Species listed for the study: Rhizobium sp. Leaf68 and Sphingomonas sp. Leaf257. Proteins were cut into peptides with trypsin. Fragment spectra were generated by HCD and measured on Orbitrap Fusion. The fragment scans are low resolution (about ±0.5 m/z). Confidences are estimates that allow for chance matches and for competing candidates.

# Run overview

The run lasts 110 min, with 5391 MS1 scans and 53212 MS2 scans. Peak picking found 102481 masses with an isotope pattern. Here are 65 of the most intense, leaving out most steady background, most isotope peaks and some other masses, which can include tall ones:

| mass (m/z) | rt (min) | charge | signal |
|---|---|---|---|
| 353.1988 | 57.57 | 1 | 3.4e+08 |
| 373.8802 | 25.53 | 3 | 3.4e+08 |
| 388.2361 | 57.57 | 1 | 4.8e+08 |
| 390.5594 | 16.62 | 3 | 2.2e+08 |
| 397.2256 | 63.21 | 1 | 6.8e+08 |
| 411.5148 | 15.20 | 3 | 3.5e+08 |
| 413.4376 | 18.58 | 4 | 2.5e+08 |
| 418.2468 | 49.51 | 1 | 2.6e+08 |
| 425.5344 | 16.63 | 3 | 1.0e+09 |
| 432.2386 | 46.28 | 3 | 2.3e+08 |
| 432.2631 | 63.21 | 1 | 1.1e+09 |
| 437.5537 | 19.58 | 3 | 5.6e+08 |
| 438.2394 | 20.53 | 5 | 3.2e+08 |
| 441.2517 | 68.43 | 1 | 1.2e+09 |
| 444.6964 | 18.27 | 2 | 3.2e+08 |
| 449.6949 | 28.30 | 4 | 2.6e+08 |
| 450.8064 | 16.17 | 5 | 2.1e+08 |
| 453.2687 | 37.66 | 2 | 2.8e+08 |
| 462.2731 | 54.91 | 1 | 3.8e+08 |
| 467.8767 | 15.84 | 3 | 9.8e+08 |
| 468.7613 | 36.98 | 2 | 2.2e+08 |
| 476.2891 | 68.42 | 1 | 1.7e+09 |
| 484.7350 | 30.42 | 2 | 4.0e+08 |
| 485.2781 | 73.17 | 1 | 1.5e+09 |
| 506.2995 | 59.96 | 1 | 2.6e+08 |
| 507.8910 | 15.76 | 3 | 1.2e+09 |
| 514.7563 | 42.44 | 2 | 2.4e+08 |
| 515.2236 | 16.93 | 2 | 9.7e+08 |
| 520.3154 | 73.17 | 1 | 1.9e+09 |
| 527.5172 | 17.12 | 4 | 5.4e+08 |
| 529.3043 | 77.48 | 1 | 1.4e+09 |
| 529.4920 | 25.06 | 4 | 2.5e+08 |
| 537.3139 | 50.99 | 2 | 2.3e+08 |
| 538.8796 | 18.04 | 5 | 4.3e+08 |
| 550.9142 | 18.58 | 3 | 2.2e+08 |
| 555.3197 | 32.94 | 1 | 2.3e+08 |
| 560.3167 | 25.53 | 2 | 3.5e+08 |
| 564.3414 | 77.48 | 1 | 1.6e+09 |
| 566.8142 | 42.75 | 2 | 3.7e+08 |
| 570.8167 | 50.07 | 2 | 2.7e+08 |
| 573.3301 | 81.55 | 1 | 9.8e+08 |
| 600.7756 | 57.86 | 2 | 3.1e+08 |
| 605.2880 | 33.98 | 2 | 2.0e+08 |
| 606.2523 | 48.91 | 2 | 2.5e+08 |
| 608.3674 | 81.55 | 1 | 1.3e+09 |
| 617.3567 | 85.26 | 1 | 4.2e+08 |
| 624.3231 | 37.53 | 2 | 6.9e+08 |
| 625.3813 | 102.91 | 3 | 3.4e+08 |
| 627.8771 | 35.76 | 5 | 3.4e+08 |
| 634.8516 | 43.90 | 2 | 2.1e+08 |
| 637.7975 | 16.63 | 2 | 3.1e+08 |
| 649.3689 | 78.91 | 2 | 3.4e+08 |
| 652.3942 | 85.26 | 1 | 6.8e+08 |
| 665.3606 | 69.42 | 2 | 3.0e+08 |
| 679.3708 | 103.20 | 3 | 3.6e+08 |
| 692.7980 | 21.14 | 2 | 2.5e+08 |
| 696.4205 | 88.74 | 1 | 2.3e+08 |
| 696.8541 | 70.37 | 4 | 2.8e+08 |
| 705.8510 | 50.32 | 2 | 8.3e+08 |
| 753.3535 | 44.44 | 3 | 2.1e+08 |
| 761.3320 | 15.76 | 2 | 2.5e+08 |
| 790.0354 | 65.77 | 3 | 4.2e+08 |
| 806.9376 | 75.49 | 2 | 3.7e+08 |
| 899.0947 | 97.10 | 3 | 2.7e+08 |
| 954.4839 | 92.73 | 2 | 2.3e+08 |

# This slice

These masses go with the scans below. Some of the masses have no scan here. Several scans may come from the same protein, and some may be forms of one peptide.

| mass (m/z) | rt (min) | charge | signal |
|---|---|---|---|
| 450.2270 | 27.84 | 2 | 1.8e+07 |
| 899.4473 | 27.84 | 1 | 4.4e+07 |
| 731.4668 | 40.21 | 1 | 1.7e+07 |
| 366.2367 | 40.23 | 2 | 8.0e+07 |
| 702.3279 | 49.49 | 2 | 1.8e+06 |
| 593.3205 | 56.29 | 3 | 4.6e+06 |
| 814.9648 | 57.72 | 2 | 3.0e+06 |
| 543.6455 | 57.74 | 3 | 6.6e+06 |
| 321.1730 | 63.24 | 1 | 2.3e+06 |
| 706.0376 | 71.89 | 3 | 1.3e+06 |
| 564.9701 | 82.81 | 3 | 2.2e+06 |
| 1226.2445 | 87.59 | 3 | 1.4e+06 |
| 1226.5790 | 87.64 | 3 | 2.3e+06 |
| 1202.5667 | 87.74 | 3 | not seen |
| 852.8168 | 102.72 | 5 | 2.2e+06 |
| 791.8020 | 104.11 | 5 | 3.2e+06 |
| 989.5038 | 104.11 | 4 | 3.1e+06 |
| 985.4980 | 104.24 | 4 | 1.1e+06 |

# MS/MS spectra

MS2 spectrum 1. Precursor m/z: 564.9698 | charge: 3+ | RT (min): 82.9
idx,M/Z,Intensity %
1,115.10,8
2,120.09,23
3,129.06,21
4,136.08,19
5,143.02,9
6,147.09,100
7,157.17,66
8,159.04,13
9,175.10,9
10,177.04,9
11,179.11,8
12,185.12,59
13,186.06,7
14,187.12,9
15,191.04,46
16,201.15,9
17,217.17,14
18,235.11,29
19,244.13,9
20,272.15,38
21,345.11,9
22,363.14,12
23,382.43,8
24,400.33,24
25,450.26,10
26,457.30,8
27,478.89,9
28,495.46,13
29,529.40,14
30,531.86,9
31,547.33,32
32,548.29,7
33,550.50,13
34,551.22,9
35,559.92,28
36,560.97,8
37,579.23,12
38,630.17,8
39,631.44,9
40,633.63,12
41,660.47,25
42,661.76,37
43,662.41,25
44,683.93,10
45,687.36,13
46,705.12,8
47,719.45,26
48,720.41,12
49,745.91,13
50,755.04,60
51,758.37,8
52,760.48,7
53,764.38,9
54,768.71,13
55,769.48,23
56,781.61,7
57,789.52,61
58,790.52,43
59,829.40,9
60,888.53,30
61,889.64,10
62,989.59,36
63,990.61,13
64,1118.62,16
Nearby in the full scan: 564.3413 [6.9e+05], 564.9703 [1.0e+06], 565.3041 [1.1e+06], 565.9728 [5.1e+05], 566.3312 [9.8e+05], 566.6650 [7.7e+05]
Candidates, best first:
#1 LAADGFETVELFKPR	secure, 99%
Peak annotations:
175.10	y1
272.15	y2
400.33	y3
547.33	y4
660.47	y5
789.52	y6
888.53	y7
989.59	y8
495.46	y8(2+)
1118.62	y9
559.92	y9(2+)
633.63	y10(2+)
661.76	y11(2+)
719.45	y12(2+)
755.04	y13(2+)
185.12	b2
529.40	y4-H2O
745.91	y13-H2O(2+)
781.61	y14-H2O(2+)
157.17	a2
120.09	imm F
548.29	y4 isotope
889.64	y7 isotope
990.61	y8 isotope

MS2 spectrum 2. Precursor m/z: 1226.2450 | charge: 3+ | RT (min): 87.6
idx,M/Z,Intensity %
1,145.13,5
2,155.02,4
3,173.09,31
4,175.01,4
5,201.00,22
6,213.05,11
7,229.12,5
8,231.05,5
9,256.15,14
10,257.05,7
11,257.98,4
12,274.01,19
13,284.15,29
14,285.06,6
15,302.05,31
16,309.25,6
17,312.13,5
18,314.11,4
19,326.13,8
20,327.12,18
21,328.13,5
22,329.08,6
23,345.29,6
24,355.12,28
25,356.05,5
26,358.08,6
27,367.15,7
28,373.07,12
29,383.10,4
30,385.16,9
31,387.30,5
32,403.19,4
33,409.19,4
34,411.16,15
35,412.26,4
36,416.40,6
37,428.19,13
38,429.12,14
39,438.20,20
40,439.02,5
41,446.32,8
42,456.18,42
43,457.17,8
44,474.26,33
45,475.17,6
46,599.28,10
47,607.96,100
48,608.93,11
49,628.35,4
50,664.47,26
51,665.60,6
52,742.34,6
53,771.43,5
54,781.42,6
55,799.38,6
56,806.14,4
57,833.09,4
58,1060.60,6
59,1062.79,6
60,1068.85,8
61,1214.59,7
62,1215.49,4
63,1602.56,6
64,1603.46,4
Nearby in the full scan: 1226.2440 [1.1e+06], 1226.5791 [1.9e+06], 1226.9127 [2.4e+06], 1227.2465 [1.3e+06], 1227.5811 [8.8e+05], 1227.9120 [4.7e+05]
Candidates, best first:
#1 AETATPDLTVDEVDTDDYDALVIPGGTC(cam)NPDKLR	probable, 90%
Peak annotations:
175.01	y1
416.40	y3
628.35	y5
742.34	y6
1214.59	y11
607.96	y11(2+)
664.47	y12(2+)
201.00	b2
302.05	b3
373.07	b4
474.26	b5
799.38	b8
284.15	b3-H2O
355.12	b4-H2O
456.18	b5-H2O
781.42	b8-H2O
173.09	a2
274.01	a3
356.05	b4-H2O isotope
457.17	b5-H2O isotope
475.17	b5 isotope
1215.49	y11 isotope

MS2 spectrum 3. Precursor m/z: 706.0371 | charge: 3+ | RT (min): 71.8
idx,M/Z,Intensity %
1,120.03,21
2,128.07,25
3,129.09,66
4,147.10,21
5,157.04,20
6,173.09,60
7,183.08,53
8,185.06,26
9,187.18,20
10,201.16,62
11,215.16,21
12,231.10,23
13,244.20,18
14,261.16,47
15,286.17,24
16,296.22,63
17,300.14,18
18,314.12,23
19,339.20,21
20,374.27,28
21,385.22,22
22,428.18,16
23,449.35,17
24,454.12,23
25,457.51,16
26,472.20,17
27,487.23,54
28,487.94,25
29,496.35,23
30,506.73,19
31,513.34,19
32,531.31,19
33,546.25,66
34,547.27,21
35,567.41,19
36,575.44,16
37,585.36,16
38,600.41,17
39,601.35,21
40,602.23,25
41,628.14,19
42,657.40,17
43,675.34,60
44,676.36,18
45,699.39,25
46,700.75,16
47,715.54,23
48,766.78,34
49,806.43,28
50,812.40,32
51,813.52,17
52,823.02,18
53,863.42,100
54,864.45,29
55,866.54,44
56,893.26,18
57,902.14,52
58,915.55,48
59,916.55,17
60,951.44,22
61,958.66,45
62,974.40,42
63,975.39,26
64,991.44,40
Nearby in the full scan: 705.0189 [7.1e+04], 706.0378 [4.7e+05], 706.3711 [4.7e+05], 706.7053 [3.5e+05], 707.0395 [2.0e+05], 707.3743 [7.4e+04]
Candidates, best first:
#1 VTLASLKSDPIQGMEGDINK	secure, 99%
Peak annotations:
147.10	y1
261.16	y2
374.27	y3
546.25	y5
675.34	y6
806.43	y7
863.42	y8
991.44	y9
496.35	y9(2+)
601.35	y11(2+)
766.78	y14(2+)
823.02	y15(2+)
866.54	y16(2+)
902.14	y17(2+)
958.66	y18(2+)
201.16	b2
385.22	b4
472.20	b5
585.36	b6
915.55	b9
506.73	b10(2+)
129.09	y1-H2O
974.40	y9-NH3
296.22	b3-H2O
567.41	b6-H2O
173.09	a2
286.17	a3
547.27	y5 isotope
676.36	y6 isotope
864.45	y8 isotope
916.55	b9 isotope
975.39	y9-NH3 isotope

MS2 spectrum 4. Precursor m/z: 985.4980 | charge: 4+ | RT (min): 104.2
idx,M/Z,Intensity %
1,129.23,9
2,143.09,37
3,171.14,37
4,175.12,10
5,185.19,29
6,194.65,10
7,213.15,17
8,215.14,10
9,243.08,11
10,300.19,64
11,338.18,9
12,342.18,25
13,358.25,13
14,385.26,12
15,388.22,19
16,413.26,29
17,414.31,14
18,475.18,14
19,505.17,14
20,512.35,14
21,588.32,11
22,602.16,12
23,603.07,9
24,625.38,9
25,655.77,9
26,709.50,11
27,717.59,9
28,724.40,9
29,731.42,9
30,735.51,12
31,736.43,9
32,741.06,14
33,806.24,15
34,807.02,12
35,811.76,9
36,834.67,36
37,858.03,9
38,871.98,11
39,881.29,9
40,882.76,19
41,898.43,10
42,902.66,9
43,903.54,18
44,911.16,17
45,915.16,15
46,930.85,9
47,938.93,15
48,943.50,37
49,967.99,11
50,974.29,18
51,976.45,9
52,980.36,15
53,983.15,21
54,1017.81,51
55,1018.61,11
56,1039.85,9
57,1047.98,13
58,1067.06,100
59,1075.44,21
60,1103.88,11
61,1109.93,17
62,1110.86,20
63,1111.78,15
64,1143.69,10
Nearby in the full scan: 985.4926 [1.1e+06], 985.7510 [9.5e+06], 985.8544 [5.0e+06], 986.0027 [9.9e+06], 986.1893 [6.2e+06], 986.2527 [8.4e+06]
Candidates, best first:
#1 AVEIVTEFMEDDKIVAAIC(cam)HGPWLLAEADVIDGRR	secure, 99%
Peak annotations:
175.12	y1
388.22	y3
194.65	y3(2+)
358.25	y6(2+)
834.67	y15(2+)
983.15	y17(2+)
1039.85	y18(2+)
1110.86	y20(2+)
741.06	y20(3+)
811.76	y22(3+)
1017.81	y27(3+)
171.14	b2
300.19	b3
413.26	b4
512.35	b5
724.40	b7-H2O
143.09	a2

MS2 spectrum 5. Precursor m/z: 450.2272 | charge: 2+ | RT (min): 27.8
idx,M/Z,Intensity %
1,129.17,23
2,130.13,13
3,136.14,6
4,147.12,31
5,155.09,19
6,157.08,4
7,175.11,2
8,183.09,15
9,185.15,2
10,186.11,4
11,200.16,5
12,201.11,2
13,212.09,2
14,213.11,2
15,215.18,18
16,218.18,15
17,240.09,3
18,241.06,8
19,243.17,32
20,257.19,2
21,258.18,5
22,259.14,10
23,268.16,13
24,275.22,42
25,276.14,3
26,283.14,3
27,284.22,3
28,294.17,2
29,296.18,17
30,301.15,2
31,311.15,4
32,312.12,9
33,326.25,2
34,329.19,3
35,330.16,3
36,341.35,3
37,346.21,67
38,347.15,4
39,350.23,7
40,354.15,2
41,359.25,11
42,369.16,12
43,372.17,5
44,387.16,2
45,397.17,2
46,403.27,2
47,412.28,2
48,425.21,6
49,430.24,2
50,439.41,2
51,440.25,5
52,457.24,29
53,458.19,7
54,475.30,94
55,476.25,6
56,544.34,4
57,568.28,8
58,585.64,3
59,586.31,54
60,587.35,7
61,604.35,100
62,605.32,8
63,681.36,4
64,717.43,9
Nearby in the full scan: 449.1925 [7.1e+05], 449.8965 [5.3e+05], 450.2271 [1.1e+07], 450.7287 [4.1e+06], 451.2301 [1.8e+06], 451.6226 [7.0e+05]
Candidates, best first:
#1 (pyro)-QALEEAGAK	secure, 99%
Peak annotations:
147.12	y1
218.18	y2
275.22	y3
346.21	y4
475.30	y5
604.35	y6
717.43	y7
359.25	y7(2+)
183.09	b2
296.18	b3
425.21	b4
129.17	y1-H2O
200.16	y2-H2O
257.19	y3-H2O
258.18	y3-NH3
329.19	y4-NH3
457.24	y5-H2O
155.09	a2
268.16	a3
476.25	y5 isotope
605.32	y6 isotope

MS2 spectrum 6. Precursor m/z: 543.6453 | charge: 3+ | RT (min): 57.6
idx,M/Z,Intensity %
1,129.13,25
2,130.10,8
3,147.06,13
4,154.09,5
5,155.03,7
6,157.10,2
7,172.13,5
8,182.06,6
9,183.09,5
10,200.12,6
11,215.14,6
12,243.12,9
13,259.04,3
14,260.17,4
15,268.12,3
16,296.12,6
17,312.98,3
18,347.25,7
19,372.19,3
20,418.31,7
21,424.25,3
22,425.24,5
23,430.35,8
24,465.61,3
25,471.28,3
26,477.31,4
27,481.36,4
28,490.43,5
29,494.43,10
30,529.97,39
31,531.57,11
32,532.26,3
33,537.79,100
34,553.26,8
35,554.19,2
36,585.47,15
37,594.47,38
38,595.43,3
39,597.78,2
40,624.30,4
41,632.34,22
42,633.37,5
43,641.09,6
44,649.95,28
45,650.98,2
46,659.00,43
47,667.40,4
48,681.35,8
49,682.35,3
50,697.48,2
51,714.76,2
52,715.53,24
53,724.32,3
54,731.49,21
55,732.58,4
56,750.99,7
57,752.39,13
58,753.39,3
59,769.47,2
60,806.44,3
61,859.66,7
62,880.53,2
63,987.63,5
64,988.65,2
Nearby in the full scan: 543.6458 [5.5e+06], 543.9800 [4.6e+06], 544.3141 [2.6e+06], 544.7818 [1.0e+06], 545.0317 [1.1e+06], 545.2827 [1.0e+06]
Candidates, best first:
#1 QALEEAGAKVTLASLK	secure, 99%
Peak annotations:
147.06	y1
260.17	y2
347.25	y3
418.31	y4
531.57	y5
632.34	y6
731.49	y7
859.66	y8
430.35	y8(2+)
987.63	y10
494.43	y10(2+)
529.97	y11(2+)
594.47	y12(2+)
659.00	y13(2+)
715.53	y14(2+)
750.99	y15(2+)
200.12	b2
129.13	y1-H2O
243.12	y2-NH3
585.47	y12-H2O(2+)
649.95	y13-H2O(2+)
424.25	b4-H2O
425.24	b4-NH3
553.26	b5-H2O
624.30	b6-H2O
681.35	b7-H2O
752.39	b8-H2O
172.13	a2
537.79	prec-H2O(3+)
633.37	y6 isotope
732.58	y7 isotope
988.65	y10 isotope

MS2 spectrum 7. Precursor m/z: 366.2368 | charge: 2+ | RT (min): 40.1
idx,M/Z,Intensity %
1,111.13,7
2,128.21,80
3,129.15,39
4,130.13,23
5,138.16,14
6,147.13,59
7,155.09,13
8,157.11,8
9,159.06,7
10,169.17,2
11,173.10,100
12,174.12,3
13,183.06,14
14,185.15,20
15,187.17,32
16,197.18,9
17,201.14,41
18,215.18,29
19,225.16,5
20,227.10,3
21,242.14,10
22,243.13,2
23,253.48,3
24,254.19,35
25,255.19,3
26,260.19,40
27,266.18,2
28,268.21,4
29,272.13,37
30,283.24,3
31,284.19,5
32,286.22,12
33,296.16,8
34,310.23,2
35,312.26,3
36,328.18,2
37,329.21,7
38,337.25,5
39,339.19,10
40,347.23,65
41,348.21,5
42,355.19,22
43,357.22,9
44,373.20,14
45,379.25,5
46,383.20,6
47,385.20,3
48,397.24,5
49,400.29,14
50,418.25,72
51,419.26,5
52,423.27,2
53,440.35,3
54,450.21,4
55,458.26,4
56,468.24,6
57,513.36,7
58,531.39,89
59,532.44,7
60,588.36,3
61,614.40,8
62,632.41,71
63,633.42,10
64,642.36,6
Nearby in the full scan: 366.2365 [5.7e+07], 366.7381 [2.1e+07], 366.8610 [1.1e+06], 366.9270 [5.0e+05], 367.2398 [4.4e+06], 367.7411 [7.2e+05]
Compared with scan 6, the neutral mass is about 897.46 Da lighter. The peaks in common include scan 6's y1, y2, y3, y4, y5 and y6.
Candidates, best first:
#1 VTLASLK	secure, 98%
Peak annotations:
147.13	y1
260.19	y2
347.23	y3
418.25	y4
531.39	y5
632.41	y6
201.14	b2
385.20	b4
242.14	y2-H2O
329.21	y3-H2O
400.29	y4-H2O
513.36	y5-H2O
614.40	y6-H2O
183.06	b2-H2O
296.16	b3-H2O
173.10	a2
286.22	a3
419.26	y4 isotope
532.44	y5 isotope
633.42	y6 isotope

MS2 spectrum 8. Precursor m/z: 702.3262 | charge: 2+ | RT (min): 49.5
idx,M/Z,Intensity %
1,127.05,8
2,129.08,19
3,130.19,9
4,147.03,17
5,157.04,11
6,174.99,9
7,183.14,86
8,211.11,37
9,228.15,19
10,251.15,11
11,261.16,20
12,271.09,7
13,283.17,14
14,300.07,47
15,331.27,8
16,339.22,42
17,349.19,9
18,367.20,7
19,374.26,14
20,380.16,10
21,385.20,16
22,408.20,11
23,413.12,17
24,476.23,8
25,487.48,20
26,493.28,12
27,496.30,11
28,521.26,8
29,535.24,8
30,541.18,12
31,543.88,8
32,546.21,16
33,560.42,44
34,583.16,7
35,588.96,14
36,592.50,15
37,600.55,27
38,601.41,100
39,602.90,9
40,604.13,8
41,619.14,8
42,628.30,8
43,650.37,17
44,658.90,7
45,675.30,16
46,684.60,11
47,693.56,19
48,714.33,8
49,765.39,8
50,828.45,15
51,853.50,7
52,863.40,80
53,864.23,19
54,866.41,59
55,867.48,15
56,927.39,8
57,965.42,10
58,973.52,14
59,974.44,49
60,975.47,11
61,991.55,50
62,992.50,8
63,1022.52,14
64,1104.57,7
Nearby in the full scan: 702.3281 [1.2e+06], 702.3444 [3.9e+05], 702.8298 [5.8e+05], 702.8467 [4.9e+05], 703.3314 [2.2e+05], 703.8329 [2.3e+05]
Relative to scan 3, the neutral mass is about 712.45 Da lighter. The peaks in common include scan 3's y2, y3, y5, y6, y8, y9, y9(2+) and y11(2+).
Candidates, best first:
#1 SDPIQGMEGDINK	secure, 99%
Peak annotations:
147.03	y1
261.16	y2
374.26	y3
546.21	y5
675.30	y6
863.40	y8
991.55	y9
496.30	y9(2+)
1104.57	y10
601.41	y11(2+)
658.90	y12(2+)
300.07	b3
413.12	b4
541.18	b5
129.08	y1-H2O
974.44	y9-NH3
543.88	y10-H2O(2+)
174.99	a2
385.20	a4
693.56	prec-H2O(2+)
864.23	y8 isotope
975.47	y9-NH3 isotope
992.50	y9 isotope

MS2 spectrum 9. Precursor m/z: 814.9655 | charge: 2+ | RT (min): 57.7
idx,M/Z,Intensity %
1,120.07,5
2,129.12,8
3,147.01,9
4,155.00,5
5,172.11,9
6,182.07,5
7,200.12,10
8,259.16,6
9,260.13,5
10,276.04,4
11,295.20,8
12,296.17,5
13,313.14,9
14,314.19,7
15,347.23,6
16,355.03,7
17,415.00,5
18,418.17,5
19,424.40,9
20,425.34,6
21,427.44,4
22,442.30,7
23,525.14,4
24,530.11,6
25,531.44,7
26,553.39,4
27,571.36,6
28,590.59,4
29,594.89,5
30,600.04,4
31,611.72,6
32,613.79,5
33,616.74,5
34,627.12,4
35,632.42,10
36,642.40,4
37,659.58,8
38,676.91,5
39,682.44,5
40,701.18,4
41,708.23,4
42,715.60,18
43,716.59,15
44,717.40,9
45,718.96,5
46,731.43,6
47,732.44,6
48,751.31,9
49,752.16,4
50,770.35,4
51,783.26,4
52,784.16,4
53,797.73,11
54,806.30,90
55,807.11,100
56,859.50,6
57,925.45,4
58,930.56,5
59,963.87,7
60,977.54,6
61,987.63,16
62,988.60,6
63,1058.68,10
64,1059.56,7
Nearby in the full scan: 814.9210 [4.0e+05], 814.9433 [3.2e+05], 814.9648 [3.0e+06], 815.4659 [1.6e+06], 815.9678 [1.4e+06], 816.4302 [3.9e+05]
The same neutral mass as scan 6, in a different charge state and at about the same time. Recurring here: that scan's y4, y5, y6, y7, y8, y10, y14(2+) and y15(2+).
Candidates, best first:
#1 QALEEAGAKVTLASLK	secure, 99%
Peak annotations:
147.01	y1
347.23	y3
418.17	y4
531.44	y5
632.42	y6
731.43	y7
859.50	y8
930.56	y9
987.63	y10
1058.68	y11
715.60	y14(2+)
751.31	y15(2+)
200.12	b2
313.14	b3
442.30	b4
571.36	b5
642.40	b6
770.35	b8
129.12	y1-H2O
182.07	b2-H2O
295.20	b3-H2O
553.39	b5-H2O
682.44	b7-NH3
172.11	a2
806.30	prec-H2O(2+)
988.60	y10 isotope
1059.56	y11 isotope

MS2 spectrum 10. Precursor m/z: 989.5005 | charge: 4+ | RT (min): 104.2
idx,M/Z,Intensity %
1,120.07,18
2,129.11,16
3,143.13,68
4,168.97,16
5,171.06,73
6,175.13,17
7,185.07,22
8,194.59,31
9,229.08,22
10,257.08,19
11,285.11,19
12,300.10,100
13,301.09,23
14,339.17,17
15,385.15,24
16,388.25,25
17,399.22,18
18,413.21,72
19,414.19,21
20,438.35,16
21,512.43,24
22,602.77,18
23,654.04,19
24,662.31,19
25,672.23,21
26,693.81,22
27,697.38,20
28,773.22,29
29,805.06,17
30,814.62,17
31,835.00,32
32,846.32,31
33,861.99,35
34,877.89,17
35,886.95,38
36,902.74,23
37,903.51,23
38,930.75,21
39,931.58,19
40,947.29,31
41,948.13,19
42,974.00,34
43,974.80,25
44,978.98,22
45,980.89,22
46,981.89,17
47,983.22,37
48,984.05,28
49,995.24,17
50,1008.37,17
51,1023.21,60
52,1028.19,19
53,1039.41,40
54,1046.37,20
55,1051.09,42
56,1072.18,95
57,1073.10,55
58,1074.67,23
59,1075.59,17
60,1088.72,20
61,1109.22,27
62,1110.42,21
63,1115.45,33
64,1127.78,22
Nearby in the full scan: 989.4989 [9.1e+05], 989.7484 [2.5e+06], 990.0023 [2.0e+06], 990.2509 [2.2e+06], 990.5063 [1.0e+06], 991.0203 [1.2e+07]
Against scan 4, the neutral mass is about 16.01 Da heavier. The peaks in common include scan 4's b3, b4, b5, y1, y3, y3(2+), y17(2+) and y18(2+). Shifted by that mass, divided by the ion's charge: scan 4's y27(3+) to 1023.21.
Candidates, best first:
#1 AVEIVTEFM(ox)EDDKIVAAIC(cam)HGPWLLAEADVIDGRR	secure, 99%
Peak annotations:
175.13	y1
388.25	y3
194.59	y3(2+)
983.22	y17(2+)
1039.41	y18(2+)
1023.21	y27(3+)
1072.18	y28(3+)
171.06	b2
300.10	b3
413.21	b4
512.43	b5
697.38	y6-H2O
143.13	a2
974.00	y26(3+) or y17-H2O(2+)
120.07	imm F
414.19	b4 isotope

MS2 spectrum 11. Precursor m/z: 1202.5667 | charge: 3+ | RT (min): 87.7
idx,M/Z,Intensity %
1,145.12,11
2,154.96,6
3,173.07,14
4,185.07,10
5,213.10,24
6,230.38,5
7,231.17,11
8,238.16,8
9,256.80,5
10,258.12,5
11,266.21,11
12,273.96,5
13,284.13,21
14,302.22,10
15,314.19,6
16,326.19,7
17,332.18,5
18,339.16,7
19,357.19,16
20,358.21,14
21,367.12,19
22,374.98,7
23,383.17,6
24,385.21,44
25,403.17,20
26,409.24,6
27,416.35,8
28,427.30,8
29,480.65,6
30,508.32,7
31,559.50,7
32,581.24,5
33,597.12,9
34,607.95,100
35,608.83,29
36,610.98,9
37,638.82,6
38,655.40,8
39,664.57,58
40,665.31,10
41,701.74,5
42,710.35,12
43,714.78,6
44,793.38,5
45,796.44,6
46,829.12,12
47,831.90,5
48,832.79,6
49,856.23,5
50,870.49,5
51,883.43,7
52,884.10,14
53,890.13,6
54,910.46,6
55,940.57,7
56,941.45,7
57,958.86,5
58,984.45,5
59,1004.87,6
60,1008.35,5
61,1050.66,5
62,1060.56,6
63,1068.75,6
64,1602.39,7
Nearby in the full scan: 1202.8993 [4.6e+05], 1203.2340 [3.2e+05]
Against scan 2, the neutral mass is about 71.03 Da lighter. Shared peaks include that scan's y3, y11(2+) and y12(2+). Shifted by that mass: that scan's b3 to 231.17 (b2 here), b4 to 302.22 (b3 here), b5 to 403.17 (b4 here).
Candidates, best first:
#1 ETATPDLTVDEVDTDDYDALVIPGGTC(cam)NPDKLR	probable, 90%
Peak annotations:
416.35	y3
266.21	y4(2+)
1060.56	y9
559.50	y10(2+)
607.95	y11(2+)
664.57	y12(2+)
1602.39	y29(2+)
231.17	b2
302.22	b3
403.17	b4
213.10	b2-H2O
284.13	b3-H2O
385.21	b4-H2O
710.35	b7-H2O
910.46	b9-H2O

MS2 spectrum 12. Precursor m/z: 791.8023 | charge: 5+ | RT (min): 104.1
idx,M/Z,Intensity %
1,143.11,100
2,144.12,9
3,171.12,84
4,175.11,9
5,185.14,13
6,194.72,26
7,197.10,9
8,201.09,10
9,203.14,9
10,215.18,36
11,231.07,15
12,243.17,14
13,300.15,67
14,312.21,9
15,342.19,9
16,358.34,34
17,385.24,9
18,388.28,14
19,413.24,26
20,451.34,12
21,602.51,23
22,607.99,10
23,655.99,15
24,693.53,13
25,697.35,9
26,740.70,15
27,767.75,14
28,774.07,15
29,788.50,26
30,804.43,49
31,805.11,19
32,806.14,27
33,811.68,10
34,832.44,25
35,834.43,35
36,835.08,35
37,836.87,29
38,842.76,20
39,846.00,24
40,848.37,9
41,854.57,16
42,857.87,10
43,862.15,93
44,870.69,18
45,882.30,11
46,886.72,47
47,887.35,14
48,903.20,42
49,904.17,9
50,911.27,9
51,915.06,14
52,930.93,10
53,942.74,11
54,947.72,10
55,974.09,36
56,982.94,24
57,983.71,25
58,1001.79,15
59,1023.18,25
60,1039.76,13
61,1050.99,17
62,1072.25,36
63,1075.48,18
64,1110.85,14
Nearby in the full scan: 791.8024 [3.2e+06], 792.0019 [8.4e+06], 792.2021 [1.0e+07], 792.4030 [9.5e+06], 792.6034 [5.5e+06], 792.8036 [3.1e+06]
Same neutral mass as scan 10, in a different charge state and at about the same time. Shared peaks include that scan's b4, y1, y3, y3(2+), y17(2+), y18(2+), y27(3+) and y28(3+).
Candidates, best first:
#1 AVEIVTEFM(ox)EDDKIVAAIC(cam)HGPWLLAEADVIDGRR	secure, 99%
Peak annotations:
175.11	y1
388.28	y3
194.72	y3(2+)
358.34	y6(2+)
451.34	y8(2+)
607.99	y11(2+)
834.43	y15(2+)
903.20	y16(2+)
982.94	y17(2+)
1039.76	y18(2+)
693.53	y18(3+)
1110.85	y20(2+)
774.07	y21(3+)
811.68	y22(3+)
1023.18	y27(3+)
1072.25	y28(3+)
171.12	b2
300.15	b3
413.24	b4
697.35	y6-H2O
143.11	a2
974.09	y26(3+) or y17-H2O(2+)
788.50	prec-H2O(5+)

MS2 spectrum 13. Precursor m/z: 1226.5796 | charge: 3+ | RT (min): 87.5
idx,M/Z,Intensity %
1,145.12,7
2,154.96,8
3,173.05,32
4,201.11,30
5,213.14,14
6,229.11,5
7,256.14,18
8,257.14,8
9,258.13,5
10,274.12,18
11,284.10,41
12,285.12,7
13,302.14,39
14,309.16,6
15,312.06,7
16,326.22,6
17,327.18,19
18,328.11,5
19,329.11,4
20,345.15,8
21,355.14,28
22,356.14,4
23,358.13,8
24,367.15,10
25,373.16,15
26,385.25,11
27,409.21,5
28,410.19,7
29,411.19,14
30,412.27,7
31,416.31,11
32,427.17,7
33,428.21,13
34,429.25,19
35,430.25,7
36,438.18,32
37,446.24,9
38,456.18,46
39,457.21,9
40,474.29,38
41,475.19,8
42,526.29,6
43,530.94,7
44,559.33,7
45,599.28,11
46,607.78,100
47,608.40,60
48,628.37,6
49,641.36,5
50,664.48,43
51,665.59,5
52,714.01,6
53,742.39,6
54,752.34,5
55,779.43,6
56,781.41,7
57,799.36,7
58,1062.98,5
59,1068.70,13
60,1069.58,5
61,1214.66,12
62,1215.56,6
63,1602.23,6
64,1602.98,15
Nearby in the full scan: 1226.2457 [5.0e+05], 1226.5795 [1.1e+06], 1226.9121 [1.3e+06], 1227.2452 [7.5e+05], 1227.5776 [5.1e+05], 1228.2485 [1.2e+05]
Candidates, best first:
#1 AETATPDLTVDEVDTDDYDALVIPGGTC(cam)NPDKLR via the M+1 peak	probable, 90%
Peak annotations:
416.31	y3
628.37	y5
742.39	y6
530.94	y9(2+)
559.33	y10(2+)
1214.66	y11
607.78	y11(2+)
664.48	y12(2+)
714.01	y13(2+)
1602.23	y29(2+)
1068.70	y29(3+)
201.11	b2
302.14	b3
373.16	b4
474.29	b5
799.36	b8
284.10	b3-H2O
355.14	b4-H2O
456.18	b5-H2O
781.41	b8-H2O
173.05	a2
274.12	a3
345.15	a4
446.24	a5
356.14	b4-H2O isotope
457.21	b5-H2O isotope
475.19	b5 isotope

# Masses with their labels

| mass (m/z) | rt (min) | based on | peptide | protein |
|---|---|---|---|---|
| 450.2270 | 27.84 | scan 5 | (pyro)-QALEEAGAK | Type 1 glutamine amidotransferase (A0ABU5LUH5) |
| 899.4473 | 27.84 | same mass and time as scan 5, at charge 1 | (pyro)-QALEEAGAK | Type 1 glutamine amidotransferase (A0ABU5LUH5) |
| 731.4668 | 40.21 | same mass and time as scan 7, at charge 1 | VTLASLK | Type 1 glutamine amidotransferase (A0ABU5LUH5) |
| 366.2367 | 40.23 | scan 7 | VTLASLK | Type 1 glutamine amidotransferase (A0ABU5LUH5) |
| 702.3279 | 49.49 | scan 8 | SDPIQGMEGDINK | Type 1 glutamine amidotransferase (A0ABU5LUH5) |
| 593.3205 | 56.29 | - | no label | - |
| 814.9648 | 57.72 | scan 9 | QALEEAGAKVTLASLK | Type 1 glutamine amidotransferase (A0ABU5LUH5) |
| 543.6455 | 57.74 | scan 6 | QALEEAGAKVTLASLK | Type 1 glutamine amidotransferase (A0ABU5LUH5) |
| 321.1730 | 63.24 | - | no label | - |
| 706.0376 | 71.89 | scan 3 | VTLASLKSDPIQGMEGDINK | Type 1 glutamine amidotransferase (A0ABU5LUH5) |
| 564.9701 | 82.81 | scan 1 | LAADGFETVELFKPR | Type 1 glutamine amidotransferase (A0ABU5LUH5) |
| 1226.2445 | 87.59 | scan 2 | AETATPDLTVDEVDTDDYDALVIPGGTC(cam)NPDKLR | Type 1 glutamine amidotransferase (A0ABU5LUH5) |
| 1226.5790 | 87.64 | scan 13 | AETATPDLTVDEVDTDDYDALVIPGGTC(cam)NPDKLR via the M+1 peak | Type 1 glutamine amidotransferase (A0ABU5LUH5) |
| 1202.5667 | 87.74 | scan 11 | ETATPDLTVDEVDTDDYDALVIPGGTC(cam)NPDKLR | Type 1 glutamine amidotransferase (A0ABU5LUH5) |
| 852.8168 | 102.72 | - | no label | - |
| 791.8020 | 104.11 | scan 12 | AVEIVTEFM(ox)EDDKIVAAIC(cam)HGPWLLAEADVIDGRR | Type 1 glutamine amidotransferase (A0ABU5LUH5) |
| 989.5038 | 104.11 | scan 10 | AVEIVTEFM(ox)EDDKIVAAIC(cam)HGPWLLAEADVIDGRR | Type 1 glutamine amidotransferase (A0ABU5LUH5) |
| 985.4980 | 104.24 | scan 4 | AVEIVTEFMEDDKIVAAIC(cam)HGPWLLAEADVIDGRR | Type 1 glutamine amidotransferase (A0ABU5LUH5) |

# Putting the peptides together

- Scans 1, 2, 3, 4, 5, 6, 7, 8, 9, 10, 11, 12 and 13: 9 peptides of Type 1 glutamine amidotransferase (N4G62_15135, A0ABU5LUH5, Sphingomonas sanguinis). These scans cover residues 2-79 and 84-118 of its 180 residues.